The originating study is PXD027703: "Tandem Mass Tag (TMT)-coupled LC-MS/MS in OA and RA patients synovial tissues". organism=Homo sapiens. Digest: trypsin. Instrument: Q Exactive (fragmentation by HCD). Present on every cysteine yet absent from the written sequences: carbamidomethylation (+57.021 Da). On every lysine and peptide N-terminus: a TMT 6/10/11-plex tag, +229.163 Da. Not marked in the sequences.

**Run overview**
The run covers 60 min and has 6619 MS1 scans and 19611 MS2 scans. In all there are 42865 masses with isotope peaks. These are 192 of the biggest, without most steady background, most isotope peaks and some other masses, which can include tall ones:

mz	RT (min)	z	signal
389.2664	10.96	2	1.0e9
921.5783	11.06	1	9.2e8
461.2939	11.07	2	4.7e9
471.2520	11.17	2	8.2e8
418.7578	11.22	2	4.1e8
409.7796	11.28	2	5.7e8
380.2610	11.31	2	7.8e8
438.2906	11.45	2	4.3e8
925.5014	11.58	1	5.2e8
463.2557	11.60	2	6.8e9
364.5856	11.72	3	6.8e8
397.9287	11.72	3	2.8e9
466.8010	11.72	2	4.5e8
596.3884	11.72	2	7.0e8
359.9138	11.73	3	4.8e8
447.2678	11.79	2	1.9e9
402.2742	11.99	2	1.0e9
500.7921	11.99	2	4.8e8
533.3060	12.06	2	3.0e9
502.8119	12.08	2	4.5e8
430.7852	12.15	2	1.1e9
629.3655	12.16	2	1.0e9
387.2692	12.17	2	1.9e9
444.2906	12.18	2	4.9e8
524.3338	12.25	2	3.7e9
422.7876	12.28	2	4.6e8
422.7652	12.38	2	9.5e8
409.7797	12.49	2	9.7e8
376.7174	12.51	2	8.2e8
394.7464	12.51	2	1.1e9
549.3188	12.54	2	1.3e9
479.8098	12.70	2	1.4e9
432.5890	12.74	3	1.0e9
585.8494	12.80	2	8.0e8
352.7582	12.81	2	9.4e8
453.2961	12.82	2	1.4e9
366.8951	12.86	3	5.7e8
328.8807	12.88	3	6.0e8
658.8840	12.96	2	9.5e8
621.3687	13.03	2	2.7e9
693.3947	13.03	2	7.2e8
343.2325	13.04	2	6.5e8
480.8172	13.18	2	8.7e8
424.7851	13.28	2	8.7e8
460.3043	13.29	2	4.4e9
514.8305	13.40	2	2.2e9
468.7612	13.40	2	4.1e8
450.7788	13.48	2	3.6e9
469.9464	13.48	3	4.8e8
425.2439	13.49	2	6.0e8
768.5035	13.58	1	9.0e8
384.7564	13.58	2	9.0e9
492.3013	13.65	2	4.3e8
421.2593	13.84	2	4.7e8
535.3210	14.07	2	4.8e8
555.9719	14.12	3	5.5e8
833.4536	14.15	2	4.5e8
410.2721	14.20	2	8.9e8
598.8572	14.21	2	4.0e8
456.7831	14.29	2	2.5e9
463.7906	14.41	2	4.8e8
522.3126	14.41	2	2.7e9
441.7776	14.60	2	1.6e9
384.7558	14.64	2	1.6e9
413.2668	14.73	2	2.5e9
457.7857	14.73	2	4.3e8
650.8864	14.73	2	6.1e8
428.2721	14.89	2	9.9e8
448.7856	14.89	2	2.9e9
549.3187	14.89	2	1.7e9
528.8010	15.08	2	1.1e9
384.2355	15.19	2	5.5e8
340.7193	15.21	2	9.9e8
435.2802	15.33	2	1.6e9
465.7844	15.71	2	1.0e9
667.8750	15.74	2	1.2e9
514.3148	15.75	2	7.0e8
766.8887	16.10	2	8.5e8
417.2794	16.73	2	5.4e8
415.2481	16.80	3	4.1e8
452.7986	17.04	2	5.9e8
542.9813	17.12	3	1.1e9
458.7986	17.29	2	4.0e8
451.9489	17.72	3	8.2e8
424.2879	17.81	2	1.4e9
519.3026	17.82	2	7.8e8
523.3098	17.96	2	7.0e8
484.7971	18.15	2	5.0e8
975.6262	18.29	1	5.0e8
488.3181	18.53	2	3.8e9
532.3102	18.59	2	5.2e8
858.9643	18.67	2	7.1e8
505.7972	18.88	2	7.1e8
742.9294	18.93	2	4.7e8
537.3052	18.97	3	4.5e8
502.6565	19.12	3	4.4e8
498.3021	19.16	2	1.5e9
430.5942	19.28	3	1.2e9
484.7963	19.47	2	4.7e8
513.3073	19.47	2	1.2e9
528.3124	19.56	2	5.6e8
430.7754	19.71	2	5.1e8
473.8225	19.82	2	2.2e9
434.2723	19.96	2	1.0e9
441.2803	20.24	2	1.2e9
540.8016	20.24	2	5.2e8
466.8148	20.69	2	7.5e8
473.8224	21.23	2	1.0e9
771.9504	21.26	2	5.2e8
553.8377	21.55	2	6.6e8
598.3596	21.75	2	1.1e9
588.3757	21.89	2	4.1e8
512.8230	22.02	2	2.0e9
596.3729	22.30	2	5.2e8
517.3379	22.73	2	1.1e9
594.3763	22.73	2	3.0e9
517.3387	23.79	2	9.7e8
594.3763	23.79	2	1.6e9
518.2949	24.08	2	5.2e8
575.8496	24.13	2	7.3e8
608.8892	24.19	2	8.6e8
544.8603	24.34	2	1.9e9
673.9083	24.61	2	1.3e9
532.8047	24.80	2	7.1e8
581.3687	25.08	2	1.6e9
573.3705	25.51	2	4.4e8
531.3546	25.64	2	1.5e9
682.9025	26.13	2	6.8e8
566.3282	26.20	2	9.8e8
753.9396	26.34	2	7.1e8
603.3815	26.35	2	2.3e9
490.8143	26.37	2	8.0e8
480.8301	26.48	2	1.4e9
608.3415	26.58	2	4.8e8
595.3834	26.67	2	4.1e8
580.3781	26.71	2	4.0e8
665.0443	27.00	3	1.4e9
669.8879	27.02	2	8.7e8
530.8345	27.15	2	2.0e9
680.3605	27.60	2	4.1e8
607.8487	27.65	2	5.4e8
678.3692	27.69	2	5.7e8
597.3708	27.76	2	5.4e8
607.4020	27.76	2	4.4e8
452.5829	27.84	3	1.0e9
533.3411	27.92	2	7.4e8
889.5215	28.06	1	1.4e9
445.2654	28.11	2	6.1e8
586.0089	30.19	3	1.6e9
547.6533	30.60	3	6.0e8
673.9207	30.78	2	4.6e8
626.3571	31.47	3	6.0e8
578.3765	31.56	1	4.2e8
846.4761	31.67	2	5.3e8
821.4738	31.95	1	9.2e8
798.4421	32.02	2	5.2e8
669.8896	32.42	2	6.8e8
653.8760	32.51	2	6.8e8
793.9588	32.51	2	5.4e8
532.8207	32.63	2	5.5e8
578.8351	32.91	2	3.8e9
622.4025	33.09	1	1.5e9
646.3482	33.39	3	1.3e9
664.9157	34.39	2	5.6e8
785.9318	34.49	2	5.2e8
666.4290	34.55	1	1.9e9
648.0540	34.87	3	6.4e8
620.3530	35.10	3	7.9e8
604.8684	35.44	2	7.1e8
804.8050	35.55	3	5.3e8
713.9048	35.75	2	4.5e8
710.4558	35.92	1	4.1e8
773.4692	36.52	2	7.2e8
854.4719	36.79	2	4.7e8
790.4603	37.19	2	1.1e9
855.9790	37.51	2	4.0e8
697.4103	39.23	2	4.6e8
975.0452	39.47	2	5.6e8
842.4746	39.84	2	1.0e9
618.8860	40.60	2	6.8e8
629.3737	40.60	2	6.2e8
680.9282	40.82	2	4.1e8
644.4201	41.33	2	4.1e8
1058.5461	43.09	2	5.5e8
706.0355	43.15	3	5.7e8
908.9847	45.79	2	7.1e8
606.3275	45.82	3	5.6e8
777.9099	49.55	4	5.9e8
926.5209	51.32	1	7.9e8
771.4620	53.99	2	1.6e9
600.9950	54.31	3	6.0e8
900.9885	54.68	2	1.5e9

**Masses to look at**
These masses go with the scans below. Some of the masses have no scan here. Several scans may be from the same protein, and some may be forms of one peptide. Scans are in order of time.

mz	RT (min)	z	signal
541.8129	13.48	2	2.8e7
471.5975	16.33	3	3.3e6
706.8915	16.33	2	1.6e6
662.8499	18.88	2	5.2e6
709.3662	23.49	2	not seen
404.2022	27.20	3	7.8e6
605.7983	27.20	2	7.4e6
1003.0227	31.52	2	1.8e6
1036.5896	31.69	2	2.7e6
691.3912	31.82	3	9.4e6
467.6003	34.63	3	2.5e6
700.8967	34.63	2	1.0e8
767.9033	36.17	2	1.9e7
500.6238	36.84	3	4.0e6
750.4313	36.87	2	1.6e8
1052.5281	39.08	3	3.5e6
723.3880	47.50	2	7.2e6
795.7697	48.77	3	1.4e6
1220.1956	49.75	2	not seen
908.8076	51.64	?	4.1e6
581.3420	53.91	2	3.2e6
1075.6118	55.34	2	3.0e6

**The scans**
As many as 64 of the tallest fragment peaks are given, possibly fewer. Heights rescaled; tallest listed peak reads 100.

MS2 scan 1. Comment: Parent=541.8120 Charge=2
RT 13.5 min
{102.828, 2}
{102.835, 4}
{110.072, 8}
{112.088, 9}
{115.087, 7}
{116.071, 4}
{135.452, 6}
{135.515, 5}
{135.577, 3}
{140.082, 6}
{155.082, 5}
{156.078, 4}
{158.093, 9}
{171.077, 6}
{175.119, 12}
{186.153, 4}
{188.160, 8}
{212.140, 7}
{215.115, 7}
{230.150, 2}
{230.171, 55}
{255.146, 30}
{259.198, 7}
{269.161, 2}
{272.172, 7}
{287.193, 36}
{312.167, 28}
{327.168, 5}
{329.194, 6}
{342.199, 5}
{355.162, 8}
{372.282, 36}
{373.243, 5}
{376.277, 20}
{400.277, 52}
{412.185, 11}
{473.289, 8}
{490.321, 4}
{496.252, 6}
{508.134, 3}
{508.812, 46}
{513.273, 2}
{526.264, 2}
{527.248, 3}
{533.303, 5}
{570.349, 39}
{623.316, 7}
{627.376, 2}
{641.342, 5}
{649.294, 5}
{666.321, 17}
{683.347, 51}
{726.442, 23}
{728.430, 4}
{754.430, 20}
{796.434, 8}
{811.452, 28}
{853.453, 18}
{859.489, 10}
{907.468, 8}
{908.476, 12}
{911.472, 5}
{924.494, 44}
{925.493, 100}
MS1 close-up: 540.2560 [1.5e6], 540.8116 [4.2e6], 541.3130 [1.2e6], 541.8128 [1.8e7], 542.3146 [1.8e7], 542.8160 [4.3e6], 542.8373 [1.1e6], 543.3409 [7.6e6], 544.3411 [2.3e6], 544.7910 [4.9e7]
Candidate sequences:
- GLPGEAGPR	0.99
Peak assignments: 175.119 y1, 272.172 y2, 329.194 y3, 683.347 y7, 796.434 y8, 287.193 b1, 400.277 b2, 754.430 b6, 811.452 b7, 158.093 y1-NH3, 255.146 y2-NH3, 312.167 y3-NH3, 666.321 y7-NH3, 259.198 a1, 372.282 a2, 726.442 a6, 533.303 parent-NH3++, 355.162 internal-PGEA, 412.185 internal-PGEAG, 112.088 imm R-NH3, 230.171 intact tag

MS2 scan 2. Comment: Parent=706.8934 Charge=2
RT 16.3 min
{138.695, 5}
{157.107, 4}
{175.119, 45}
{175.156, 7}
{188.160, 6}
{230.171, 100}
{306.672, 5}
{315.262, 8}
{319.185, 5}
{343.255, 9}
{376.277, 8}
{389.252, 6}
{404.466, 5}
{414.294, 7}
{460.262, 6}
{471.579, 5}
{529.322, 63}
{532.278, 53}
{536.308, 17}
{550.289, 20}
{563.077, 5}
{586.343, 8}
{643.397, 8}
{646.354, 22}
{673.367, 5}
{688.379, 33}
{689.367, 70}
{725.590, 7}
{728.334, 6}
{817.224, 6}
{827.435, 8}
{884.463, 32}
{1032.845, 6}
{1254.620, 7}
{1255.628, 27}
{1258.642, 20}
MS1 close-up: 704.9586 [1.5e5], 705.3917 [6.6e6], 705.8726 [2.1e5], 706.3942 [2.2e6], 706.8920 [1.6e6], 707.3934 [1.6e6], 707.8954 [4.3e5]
Candidate sequences:
- LADGPGHCK	0.99
Peak assignments: 376.277 y1, 536.308 y2, 673.367 y3, 827.435 y5, 884.463 y6, 343.255 b1, 414.294 b2, 529.322 b3, 586.343 b4, 315.262 a1, 230.171 intact tag

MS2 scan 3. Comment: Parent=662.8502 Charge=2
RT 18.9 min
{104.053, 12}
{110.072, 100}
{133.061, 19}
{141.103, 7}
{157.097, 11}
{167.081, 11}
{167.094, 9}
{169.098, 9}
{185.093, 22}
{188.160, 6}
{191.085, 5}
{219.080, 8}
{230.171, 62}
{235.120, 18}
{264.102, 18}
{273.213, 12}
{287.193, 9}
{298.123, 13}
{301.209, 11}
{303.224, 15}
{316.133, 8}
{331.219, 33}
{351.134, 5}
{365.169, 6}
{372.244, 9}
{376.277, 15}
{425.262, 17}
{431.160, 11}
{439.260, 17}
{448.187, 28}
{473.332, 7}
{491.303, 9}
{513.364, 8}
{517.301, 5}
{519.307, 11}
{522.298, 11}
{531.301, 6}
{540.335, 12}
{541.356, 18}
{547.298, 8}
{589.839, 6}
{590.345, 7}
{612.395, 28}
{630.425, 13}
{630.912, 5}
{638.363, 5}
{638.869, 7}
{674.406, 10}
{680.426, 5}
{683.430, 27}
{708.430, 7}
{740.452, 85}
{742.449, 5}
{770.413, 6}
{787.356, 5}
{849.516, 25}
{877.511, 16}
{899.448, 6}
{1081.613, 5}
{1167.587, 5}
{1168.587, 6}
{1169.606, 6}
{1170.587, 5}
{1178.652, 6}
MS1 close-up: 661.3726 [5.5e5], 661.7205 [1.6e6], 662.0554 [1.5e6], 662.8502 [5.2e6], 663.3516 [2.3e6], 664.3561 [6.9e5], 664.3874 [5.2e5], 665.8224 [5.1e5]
Candidate sequences:
- TPIAAGHPSMN	0.99
Peak assignments: 133.061 y1, 264.102 y2, 351.134 y3, 448.187 y4, 331.219 b1, 541.356 b3, 612.395 b4, 683.430 b5, 740.452 b6, 877.511 b7, 439.260 b7++, 531.301 b9++, 431.160 y4-NH3, 522.298 b9-H2O++, 303.224 a1, 513.364 a3, 849.516 a7, 157.097 internal-PS-CO, 167.081 internal-PS-H2O, 185.093 internal-PS, 191.085 internal-SM-CO, 219.080 internal-SM, 235.120 internal-HP, 298.123 internal-PSM-H2O, 316.133 internal-PSM, 547.298 internal-PIAAGH, 104.053 imm M, 110.072 imm H, 230.171 intact tag

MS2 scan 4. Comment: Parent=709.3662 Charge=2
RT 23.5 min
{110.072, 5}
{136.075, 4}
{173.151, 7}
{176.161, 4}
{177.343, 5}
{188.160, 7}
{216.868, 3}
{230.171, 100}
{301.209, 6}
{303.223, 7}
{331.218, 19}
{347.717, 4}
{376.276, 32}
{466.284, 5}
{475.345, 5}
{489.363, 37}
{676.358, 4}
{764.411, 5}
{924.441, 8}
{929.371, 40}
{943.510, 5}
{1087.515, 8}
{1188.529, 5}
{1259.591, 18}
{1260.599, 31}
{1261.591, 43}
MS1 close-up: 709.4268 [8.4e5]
Candidate sequences:
- TYCCDLK	0.99
Peak assignments: 376.276 y1, 489.363 y2, 924.441 y5, 1087.515 y6, 331.218 b1, 929.371 b5, 303.223 a1, 466.284 a2, 136.075 imm Y, 230.171 intact tag

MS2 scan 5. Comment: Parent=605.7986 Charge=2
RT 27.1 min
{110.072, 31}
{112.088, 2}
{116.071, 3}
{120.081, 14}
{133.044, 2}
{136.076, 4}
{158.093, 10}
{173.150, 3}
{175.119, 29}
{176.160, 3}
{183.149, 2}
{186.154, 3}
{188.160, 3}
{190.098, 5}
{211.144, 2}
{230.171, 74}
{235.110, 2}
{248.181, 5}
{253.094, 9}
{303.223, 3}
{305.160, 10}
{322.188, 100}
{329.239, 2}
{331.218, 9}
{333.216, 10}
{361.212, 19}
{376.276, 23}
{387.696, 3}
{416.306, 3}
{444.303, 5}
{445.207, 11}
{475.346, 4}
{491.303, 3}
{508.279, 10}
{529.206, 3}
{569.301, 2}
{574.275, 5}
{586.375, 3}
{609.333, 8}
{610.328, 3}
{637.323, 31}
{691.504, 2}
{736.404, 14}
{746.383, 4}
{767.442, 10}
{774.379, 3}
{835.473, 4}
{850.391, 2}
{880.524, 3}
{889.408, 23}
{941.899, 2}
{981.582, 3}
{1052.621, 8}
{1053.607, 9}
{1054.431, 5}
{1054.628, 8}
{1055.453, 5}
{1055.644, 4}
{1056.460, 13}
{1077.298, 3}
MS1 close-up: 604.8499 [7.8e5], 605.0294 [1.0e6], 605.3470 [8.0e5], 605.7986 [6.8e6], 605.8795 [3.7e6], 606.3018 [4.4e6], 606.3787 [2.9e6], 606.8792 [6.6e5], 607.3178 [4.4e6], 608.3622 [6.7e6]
Candidate sequences:
- MFEHDFR	0.99
Peak assignments: 175.119 y1, 322.188 y2, 574.275 y4, 850.391 y6, 361.212 b1, 508.279 b2, 637.323 b3, 774.379 b4, 387.696 b4++, 889.408 b5, 445.207 b5++, 158.093 y1-NH3, 305.160 y2-NH3, 333.216 a1, 609.333 a3, 746.383 a4, 253.094 internal-HD, 529.206 internal-FEHD, 110.072 imm H, 112.088 imm R-NH3, 120.081 imm F, 230.171 intact tag

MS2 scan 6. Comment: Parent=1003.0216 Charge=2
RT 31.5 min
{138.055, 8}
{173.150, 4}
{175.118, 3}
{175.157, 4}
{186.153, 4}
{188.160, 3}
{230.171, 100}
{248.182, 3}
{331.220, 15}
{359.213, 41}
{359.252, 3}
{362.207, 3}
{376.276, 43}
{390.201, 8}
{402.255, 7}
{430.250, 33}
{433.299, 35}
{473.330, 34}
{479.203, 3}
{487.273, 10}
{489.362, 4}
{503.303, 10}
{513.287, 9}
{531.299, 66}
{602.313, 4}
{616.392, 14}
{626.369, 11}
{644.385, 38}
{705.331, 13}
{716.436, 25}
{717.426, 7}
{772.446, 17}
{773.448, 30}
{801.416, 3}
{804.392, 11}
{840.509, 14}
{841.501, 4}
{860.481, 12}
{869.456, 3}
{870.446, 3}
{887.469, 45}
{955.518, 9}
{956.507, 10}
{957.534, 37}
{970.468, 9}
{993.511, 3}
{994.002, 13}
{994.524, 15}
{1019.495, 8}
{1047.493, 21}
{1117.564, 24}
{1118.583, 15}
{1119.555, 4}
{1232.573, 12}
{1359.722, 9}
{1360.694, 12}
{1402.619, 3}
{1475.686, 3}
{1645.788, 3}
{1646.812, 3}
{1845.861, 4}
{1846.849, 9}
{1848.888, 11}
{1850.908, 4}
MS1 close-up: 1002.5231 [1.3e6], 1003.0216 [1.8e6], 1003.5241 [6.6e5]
Candidate sequences:
- EATLQDCPSGPWGK selected as M+1	0.99
Peak assignments: 376.276 y1, 433.299 y2, 716.436 y4, 773.448 y5, 860.481 y6, 957.534 y7, 1117.564 y8, 1232.573 y9, 1645.788 y13, 359.213 b1, 430.250 b2, 531.299 b3, 644.385 b4, 772.446 b5, 887.469 b6, 1047.493 b7, 359.252 y1-NH3, 513.287 b3-H2O, 626.369 b4-H2O, 869.456 b6-H2O, 870.446 b6-NH3, 331.220 a1, 402.255 a2, 503.303 a3, 993.511 parent-H2O++, 994.002 parent-NH3++, 230.171 intact tag

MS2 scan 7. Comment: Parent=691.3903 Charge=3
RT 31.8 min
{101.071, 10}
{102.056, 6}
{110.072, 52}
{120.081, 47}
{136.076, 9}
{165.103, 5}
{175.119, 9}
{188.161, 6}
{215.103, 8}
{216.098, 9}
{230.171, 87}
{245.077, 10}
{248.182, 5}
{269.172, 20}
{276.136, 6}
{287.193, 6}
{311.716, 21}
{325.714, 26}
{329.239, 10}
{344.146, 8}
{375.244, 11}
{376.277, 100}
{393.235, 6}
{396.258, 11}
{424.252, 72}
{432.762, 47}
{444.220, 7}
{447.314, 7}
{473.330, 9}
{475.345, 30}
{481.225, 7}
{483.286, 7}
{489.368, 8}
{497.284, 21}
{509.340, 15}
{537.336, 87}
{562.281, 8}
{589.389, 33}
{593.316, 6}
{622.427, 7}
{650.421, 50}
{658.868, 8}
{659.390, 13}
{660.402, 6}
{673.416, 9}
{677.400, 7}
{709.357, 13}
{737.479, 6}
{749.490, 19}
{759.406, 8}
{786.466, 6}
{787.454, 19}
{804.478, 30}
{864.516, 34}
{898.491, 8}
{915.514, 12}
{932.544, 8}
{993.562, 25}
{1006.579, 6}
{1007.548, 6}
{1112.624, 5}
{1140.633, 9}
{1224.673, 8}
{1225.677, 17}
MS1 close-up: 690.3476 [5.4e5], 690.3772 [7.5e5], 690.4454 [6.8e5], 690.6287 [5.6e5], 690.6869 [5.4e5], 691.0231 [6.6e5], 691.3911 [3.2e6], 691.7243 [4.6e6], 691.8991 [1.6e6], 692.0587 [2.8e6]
Candidate sequences:
- GHIIVDEFQNTNVK	0.99
Peak assignments: 376.277 y1, 475.345 y2, 589.389 y3, 804.478 y5, 932.544 y6, 287.193 b1, 424.252 b2, 537.336 b3, 269.172 b3++, 650.421 b4, 325.714 b4++, 749.490 b5, 375.244 b5++, 864.516 b6, 432.762 b6++, 993.562 b7, 497.284 b7++, 1140.633 b8, 673.416 y4-NH3, 786.466 y5-H2O, 787.454 y5-NH3, 915.514 y6-NH3, 396.258 a2, 509.340 a3, 622.427 a4, 215.103 internal-VD, 216.098 internal-NT, 245.077 internal-DE, 276.136 internal-FQ, 344.146 internal-VDE, 101.071 imm Q, 102.056 imm E, 110.072 imm H, 120.081 imm F, 230.171 intact tag

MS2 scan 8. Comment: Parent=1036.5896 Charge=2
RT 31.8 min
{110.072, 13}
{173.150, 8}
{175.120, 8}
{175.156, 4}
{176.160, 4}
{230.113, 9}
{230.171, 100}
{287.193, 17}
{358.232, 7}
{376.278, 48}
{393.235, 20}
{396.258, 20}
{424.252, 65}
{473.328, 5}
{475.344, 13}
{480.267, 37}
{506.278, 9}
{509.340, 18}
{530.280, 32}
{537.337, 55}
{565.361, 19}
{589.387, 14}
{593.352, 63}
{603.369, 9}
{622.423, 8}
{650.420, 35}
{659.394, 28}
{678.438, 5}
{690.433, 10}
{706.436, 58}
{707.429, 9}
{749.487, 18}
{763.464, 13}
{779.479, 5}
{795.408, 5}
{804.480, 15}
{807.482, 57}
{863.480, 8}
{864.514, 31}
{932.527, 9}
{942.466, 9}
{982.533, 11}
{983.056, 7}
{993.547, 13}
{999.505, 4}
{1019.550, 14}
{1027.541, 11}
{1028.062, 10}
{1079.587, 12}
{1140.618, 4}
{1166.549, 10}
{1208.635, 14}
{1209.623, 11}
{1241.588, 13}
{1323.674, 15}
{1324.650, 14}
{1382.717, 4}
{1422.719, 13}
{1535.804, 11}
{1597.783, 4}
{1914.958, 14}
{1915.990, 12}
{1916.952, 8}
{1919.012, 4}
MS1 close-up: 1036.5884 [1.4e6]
Same neutral mass as scan 7, at another charge and at about the same time. Recurring here: that scan's b6, b7, b8, y1, y2, y3, y5 and y6.
Candidate sequences:
- GHIIVDEFQNTNVK	0.90
Peak assignments: 376.278 y1, 475.344 y2, 589.387 y3, 690.433 y4, 804.480 y5, 932.527 y6, 1079.587 y7, 1208.635 y8, 1323.674 y9, 1422.719 y10, 1535.804 y11, 287.193 b1, 424.252 b2, 537.337 b3, 650.420 b4, 749.487 b5, 864.514 b6, 993.547 b7, 1140.618 b8, 1382.717 b10, 396.258 a2, 509.340 a3, 622.423 a4, 1028.062 parent-NH3++, 110.072 imm H, 230.171 intact tag

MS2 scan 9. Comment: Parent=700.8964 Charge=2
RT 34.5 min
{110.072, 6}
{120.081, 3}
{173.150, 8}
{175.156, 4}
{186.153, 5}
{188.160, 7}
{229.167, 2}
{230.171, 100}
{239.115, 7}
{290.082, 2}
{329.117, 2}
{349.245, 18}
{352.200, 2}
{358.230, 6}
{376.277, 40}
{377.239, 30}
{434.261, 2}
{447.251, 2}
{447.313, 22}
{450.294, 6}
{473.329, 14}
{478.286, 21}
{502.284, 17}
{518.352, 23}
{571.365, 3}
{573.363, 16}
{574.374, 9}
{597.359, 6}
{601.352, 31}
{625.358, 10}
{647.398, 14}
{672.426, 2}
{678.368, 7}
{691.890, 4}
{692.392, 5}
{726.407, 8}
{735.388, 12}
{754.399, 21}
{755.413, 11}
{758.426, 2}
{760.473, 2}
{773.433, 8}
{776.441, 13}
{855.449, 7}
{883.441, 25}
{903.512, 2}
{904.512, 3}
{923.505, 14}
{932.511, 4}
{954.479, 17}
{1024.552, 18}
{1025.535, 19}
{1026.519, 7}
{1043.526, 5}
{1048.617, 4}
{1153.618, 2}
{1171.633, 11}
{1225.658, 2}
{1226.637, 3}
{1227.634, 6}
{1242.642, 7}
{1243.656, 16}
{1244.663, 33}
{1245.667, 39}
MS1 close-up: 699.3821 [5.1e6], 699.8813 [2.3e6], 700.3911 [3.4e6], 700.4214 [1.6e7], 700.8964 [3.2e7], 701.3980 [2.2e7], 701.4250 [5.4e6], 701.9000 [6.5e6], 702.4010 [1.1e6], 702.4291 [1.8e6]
Candidate sequences:
- FTFEEAAK	0.99
Peak assignments: 376.277 y1, 447.313 y2, 518.352 y3, 647.398 y4, 776.441 y5, 923.505 y6, 1024.552 y7, 377.239 b1, 478.286 b2, 625.358 b3, 754.399 b4, 883.441 b5, 954.479 b6, 758.426 y5-H2O, 349.245 a1, 450.294 a2, 597.359 a3, 726.407 a4, 855.449 a5, 691.890 parent-H2O++, 120.081 imm F, 230.171 intact tag, 692.392 parent-H2O++ iso1

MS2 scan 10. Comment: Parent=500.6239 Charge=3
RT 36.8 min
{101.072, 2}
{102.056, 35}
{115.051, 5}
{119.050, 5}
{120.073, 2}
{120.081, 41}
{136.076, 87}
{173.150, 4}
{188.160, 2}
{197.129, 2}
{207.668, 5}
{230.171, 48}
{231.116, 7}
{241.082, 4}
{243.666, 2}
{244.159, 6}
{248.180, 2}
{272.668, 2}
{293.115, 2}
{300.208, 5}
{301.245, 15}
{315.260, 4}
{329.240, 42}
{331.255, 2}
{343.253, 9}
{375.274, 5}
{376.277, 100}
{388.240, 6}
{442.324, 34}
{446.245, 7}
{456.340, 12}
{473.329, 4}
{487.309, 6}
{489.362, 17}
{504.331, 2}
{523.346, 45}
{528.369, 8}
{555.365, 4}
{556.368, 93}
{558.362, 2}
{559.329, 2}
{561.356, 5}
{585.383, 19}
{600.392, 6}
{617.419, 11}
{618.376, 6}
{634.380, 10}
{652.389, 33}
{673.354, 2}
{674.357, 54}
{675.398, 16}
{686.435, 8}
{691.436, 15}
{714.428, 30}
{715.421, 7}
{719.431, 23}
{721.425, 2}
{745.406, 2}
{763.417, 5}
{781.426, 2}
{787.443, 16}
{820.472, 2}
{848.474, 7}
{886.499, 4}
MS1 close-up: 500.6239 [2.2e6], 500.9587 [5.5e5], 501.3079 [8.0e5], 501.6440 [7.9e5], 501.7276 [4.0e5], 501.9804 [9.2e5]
Candidate sequences:
- VINYEEFK	0.99
Peak assignments: 376.277 y1, 523.346 y2, 652.389 y3, 781.426 y4, 329.240 b1, 442.324 b2, 556.368 b3, 719.431 b4, 848.474 b5, 634.380 y3-H2O, 763.417 y4-H2O, 301.245 a1, 528.369 a3, 691.436 a4, 293.115 internal-YE, 102.056 imm E, 120.081 imm F, 136.076 imm Y, 230.171 intact tag

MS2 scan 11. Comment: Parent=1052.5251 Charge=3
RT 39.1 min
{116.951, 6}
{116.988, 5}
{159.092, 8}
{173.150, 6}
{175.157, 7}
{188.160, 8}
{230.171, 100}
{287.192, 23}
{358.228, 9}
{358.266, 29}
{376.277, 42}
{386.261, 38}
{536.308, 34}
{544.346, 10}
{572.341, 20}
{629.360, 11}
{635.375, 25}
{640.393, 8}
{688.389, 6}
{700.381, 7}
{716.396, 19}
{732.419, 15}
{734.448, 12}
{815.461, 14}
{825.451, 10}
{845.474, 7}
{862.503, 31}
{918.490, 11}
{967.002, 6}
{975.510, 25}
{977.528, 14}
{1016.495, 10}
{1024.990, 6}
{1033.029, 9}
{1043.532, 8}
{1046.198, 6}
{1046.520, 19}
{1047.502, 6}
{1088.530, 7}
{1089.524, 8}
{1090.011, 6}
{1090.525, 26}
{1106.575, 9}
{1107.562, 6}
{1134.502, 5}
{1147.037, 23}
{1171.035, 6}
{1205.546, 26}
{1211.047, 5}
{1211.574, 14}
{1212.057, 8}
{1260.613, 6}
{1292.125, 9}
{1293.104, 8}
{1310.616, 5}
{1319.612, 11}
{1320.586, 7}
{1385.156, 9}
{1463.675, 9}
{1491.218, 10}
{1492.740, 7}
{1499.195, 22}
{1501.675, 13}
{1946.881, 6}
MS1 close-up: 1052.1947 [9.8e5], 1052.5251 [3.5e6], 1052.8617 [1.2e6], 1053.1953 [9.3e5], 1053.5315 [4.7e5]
Candidate sequences:
- GVWGSVCDDNWGEKEDQVVCK selected as M+1	0.99
Peak assignments: 376.277 y1, 536.308 y2, 635.375 y3, 734.448 y4, 862.503 y5, 977.528 y6, 1106.575 y7, 732.419 y8++, 825.451 y10++, 918.490 y11++, 1033.029 y13++, 1292.125 y18++, 1385.156 y19++, 287.192 b1, 386.261 b2, 572.341 b3, 629.360 b4, 716.396 b5, 815.461 b6, 1090.525 b8, 1205.546 b9, 1024.990 b14++, 1089.524 b15++, 1147.037 b16++, 1260.613 b18++, 845.474 y5-NH3, 967.002 y12-NH3++, 1211.574 y16-NH3++, 1016.495 b14-NH3++, 358.266 a2, 544.346 a3, 1046.198 parent-H2O+++, 1046.520 parent-NH3+++, 159.092 imm W, 230.171 intact tag

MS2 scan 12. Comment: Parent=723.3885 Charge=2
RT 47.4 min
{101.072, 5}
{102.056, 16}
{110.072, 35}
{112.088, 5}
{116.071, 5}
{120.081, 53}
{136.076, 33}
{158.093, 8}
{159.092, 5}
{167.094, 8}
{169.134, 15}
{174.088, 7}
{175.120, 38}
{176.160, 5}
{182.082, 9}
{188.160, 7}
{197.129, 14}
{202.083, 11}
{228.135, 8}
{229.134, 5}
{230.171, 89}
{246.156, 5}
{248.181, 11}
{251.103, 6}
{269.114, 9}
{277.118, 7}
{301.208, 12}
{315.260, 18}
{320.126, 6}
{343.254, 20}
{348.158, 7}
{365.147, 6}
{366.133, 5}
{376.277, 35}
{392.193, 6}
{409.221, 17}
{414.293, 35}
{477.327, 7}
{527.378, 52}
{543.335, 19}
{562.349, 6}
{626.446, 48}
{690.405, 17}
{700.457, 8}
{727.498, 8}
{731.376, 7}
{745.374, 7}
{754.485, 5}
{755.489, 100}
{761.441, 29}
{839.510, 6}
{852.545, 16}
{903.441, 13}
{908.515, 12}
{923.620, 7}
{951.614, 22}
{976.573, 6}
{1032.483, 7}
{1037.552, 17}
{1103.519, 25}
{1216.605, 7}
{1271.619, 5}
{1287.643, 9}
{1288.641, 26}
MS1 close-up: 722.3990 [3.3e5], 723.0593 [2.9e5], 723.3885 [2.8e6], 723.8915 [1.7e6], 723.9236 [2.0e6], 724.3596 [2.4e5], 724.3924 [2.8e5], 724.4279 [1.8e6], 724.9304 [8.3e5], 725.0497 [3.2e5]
Candidate sequences:
- IAEFAFEYAR	0.99
Peak assignments: 175.120 y1, 246.156 y2, 409.221 y3, 903.441 y7, 1032.483 y8, 1103.519 y9, 343.254 b1, 414.293 b2, 543.335 b3, 690.405 b4, 761.441 b5, 908.515 b6, 1037.552 b7, 158.093 y1-NH3, 392.193 y3-NH3, 315.260 a1, 348.158 internal-AEF, 102.056 imm E, 112.088 imm R-NH3, 120.081 imm F, 136.076 imm Y, 230.171 intact tag

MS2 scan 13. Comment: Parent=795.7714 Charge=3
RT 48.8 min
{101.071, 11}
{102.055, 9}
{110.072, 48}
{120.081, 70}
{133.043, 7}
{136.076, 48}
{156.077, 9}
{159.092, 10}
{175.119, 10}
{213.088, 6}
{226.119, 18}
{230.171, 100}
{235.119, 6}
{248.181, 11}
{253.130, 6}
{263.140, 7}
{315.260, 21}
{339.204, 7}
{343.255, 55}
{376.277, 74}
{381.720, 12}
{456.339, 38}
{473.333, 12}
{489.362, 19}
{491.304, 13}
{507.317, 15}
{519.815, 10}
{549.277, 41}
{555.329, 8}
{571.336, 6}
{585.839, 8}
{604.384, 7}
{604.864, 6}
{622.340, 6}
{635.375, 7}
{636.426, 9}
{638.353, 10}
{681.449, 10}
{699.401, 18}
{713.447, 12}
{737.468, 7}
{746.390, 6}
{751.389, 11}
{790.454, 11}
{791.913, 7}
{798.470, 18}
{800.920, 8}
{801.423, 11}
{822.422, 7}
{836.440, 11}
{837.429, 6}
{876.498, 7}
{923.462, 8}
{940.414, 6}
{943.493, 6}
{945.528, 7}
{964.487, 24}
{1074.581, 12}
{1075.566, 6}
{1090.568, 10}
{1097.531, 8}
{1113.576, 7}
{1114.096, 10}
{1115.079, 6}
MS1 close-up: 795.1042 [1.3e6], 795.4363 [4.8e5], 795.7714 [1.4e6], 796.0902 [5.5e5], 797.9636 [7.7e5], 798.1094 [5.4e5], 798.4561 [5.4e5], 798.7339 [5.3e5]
Candidate sequences: unassigned

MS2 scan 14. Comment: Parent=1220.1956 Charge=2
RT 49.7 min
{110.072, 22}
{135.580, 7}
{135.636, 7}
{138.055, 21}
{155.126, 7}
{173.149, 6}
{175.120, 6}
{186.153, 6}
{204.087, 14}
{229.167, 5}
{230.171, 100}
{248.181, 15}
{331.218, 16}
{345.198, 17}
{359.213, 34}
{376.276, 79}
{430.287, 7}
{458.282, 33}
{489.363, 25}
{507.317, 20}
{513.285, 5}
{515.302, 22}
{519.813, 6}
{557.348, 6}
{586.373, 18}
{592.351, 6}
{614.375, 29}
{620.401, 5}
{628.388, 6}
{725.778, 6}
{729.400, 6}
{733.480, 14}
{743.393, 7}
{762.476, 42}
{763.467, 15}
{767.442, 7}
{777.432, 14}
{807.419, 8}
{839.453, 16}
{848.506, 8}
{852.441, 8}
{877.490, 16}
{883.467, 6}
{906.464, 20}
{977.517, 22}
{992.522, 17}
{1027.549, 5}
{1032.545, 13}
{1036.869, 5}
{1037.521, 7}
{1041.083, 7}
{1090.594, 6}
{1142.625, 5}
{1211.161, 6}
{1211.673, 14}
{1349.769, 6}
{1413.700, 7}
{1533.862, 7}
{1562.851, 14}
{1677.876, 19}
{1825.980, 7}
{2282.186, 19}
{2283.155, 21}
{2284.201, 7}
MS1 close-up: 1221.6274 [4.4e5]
Candidate sequences:
- EVGVYEALKDDSWLK	0.99
Peak assignments: 376.276 y1, 489.363 y2, 762.476 y4, 877.490 y5, 992.522 y6, 1349.769 y7, 767.442 y9++, 1825.980 y11, 1041.083 y14++, 359.213 b1, 458.282 b2, 515.302 b3, 614.375 b4, 777.432 b5, 906.464 b6, 977.517 b7, 1090.594 b8, 839.453 b11++, 1032.545 b14++, 331.218 a1, 430.287 a2, 586.373 a4, 1211.673 parent-NH3++, 230.171 intact tag

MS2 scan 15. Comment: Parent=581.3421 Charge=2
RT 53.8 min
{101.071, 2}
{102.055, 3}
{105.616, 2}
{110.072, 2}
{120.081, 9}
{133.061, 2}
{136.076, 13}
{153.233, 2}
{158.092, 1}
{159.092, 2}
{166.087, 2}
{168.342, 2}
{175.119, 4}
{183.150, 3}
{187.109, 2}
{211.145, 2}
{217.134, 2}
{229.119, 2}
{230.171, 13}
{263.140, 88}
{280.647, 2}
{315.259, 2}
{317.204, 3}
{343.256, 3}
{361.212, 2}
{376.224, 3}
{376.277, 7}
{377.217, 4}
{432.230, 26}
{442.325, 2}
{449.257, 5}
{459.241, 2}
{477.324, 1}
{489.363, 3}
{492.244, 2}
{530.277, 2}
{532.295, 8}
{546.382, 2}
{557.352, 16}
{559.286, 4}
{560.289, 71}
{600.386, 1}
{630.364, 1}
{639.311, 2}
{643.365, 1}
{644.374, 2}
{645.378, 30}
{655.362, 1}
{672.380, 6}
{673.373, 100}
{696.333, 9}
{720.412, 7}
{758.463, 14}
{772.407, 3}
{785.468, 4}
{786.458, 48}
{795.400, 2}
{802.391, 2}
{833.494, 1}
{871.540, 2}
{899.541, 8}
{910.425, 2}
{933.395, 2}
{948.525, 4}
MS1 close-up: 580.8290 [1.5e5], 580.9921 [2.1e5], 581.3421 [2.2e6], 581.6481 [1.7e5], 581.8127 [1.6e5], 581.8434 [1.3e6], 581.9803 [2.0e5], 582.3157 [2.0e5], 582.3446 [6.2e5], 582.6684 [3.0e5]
Candidate sequences:
- SDQLILPF	0.99
Peak assignments: 166.087 y1, 263.140 y2, 376.224 y3, 317.204 b1, 432.230 b2, 560.289 b3, 673.373 b4, 786.458 b5, 899.541 b6, 655.362 b4-H2O, 532.295 a3, 645.378 a4, 758.463 a5, 183.150 internal-LP-CO, 211.145 internal-LP, 101.071 imm Q, 120.081 imm F, 230.171 intact tag

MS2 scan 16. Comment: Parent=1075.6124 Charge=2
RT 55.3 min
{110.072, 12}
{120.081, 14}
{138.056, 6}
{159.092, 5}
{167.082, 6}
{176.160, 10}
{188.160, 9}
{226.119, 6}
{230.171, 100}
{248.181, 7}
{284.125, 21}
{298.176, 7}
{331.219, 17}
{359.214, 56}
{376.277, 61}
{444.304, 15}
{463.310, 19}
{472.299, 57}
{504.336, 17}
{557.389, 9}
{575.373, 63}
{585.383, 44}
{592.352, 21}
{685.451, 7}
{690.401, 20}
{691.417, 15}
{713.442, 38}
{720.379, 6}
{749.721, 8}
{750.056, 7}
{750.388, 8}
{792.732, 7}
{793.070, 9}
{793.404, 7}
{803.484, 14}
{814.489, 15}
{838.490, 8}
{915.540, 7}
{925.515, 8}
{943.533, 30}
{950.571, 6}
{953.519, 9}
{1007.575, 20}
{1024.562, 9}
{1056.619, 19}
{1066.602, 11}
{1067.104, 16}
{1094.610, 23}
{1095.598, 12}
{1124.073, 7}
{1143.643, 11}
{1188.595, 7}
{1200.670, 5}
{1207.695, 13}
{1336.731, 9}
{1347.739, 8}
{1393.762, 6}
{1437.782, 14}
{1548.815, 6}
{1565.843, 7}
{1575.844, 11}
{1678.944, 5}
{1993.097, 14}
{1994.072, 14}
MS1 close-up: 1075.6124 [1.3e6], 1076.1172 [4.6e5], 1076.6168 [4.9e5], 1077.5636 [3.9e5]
Candidate sequences:
- ELLQTELSGFLDAQK	0.99
Peak assignments: 376.277 y1, 504.336 y2, 575.373 y3, 690.401 y4, 803.484 y5, 1007.575 y7, 1094.610 y8, 1207.695 y9, 1336.731 y10, 1437.782 y11, 1565.843 y12, 359.214 b1, 472.299 b2, 585.383 b3, 713.442 b4, 814.489 b5, 943.533 b6, 1056.619 b7, 1143.643 b8, 1200.670 b9, 1347.739 b10, 1575.844 b12, 1548.815 y12-NH3, 925.515 b6-H2O, 331.219 a1, 444.304 a2, 557.389 a3, 685.451 a4, 915.540 a6, 1066.602 parent-H2O++, 1067.104 parent-NH3++, 120.081 imm F, 230.171 intact tag

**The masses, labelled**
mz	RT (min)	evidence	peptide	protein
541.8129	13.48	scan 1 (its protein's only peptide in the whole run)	GLPGEAGPR	COL11A1 (rests on one peptide)
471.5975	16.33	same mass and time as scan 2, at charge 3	LADGPGHCK	CD5L
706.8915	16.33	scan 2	LADGPGHCK	CD5L
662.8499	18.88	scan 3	TPIAAGHPSMN	IDH3A
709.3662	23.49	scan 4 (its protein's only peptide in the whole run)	TYCCDLK	MTCH2 (rests on one peptide)
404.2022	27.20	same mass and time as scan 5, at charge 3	MFEHDFR	VCAN
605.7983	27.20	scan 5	MFEHDFR	VCAN
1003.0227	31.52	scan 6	EATLQDCPSGPWGK selected as M+1	CD5L
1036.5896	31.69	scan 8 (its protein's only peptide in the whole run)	GHIIVDEFQNTNVK	GSR (rests on one peptide)
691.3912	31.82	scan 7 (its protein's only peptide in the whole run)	GHIIVDEFQNTNVK	GSR (rests on one peptide)
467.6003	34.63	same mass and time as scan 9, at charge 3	FTFEEAAK	VCAN
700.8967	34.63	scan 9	FTFEEAAK	VCAN
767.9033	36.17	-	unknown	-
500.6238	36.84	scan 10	VINYEEFK	TPPP3
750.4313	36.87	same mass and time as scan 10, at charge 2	VINYEEFK	TPPP3
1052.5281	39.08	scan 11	GVWGSVCDDNWGEKEDQVVCK selected as M+1	CD5L
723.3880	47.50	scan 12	IAEFAFEYAR	IDH3A
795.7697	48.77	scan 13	unknown	-
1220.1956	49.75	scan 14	EVGVYEALKDDSWLK	MDH1
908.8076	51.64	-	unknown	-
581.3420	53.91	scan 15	SDQLILPF	VCAN
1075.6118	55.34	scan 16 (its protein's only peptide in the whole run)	ELLQTELSGFLDAQK	S100A1 (rests on one peptide)

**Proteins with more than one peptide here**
- Scans 2, 6 and 11: 3 peptides of CD5 antigen-like (CD5L, O43866). These scans cover residues 140-148, 212-225 and 263-283 of its 347 residues.
- Scans 3 and 12: 2 peptides of Isocitrate dehydrogenase [NAD] subunit alpha, mitochondrial (IDH3A, P50213). These scans cover residues 101-111 and 179-188 of its 366 residues.
- Scans 5, 9 and 15: 3 peptides of Versican core protein (VCAN, P13611). These scans cover residues 261-268, 1747-1754 and 3232-3238 of its 3396 residues.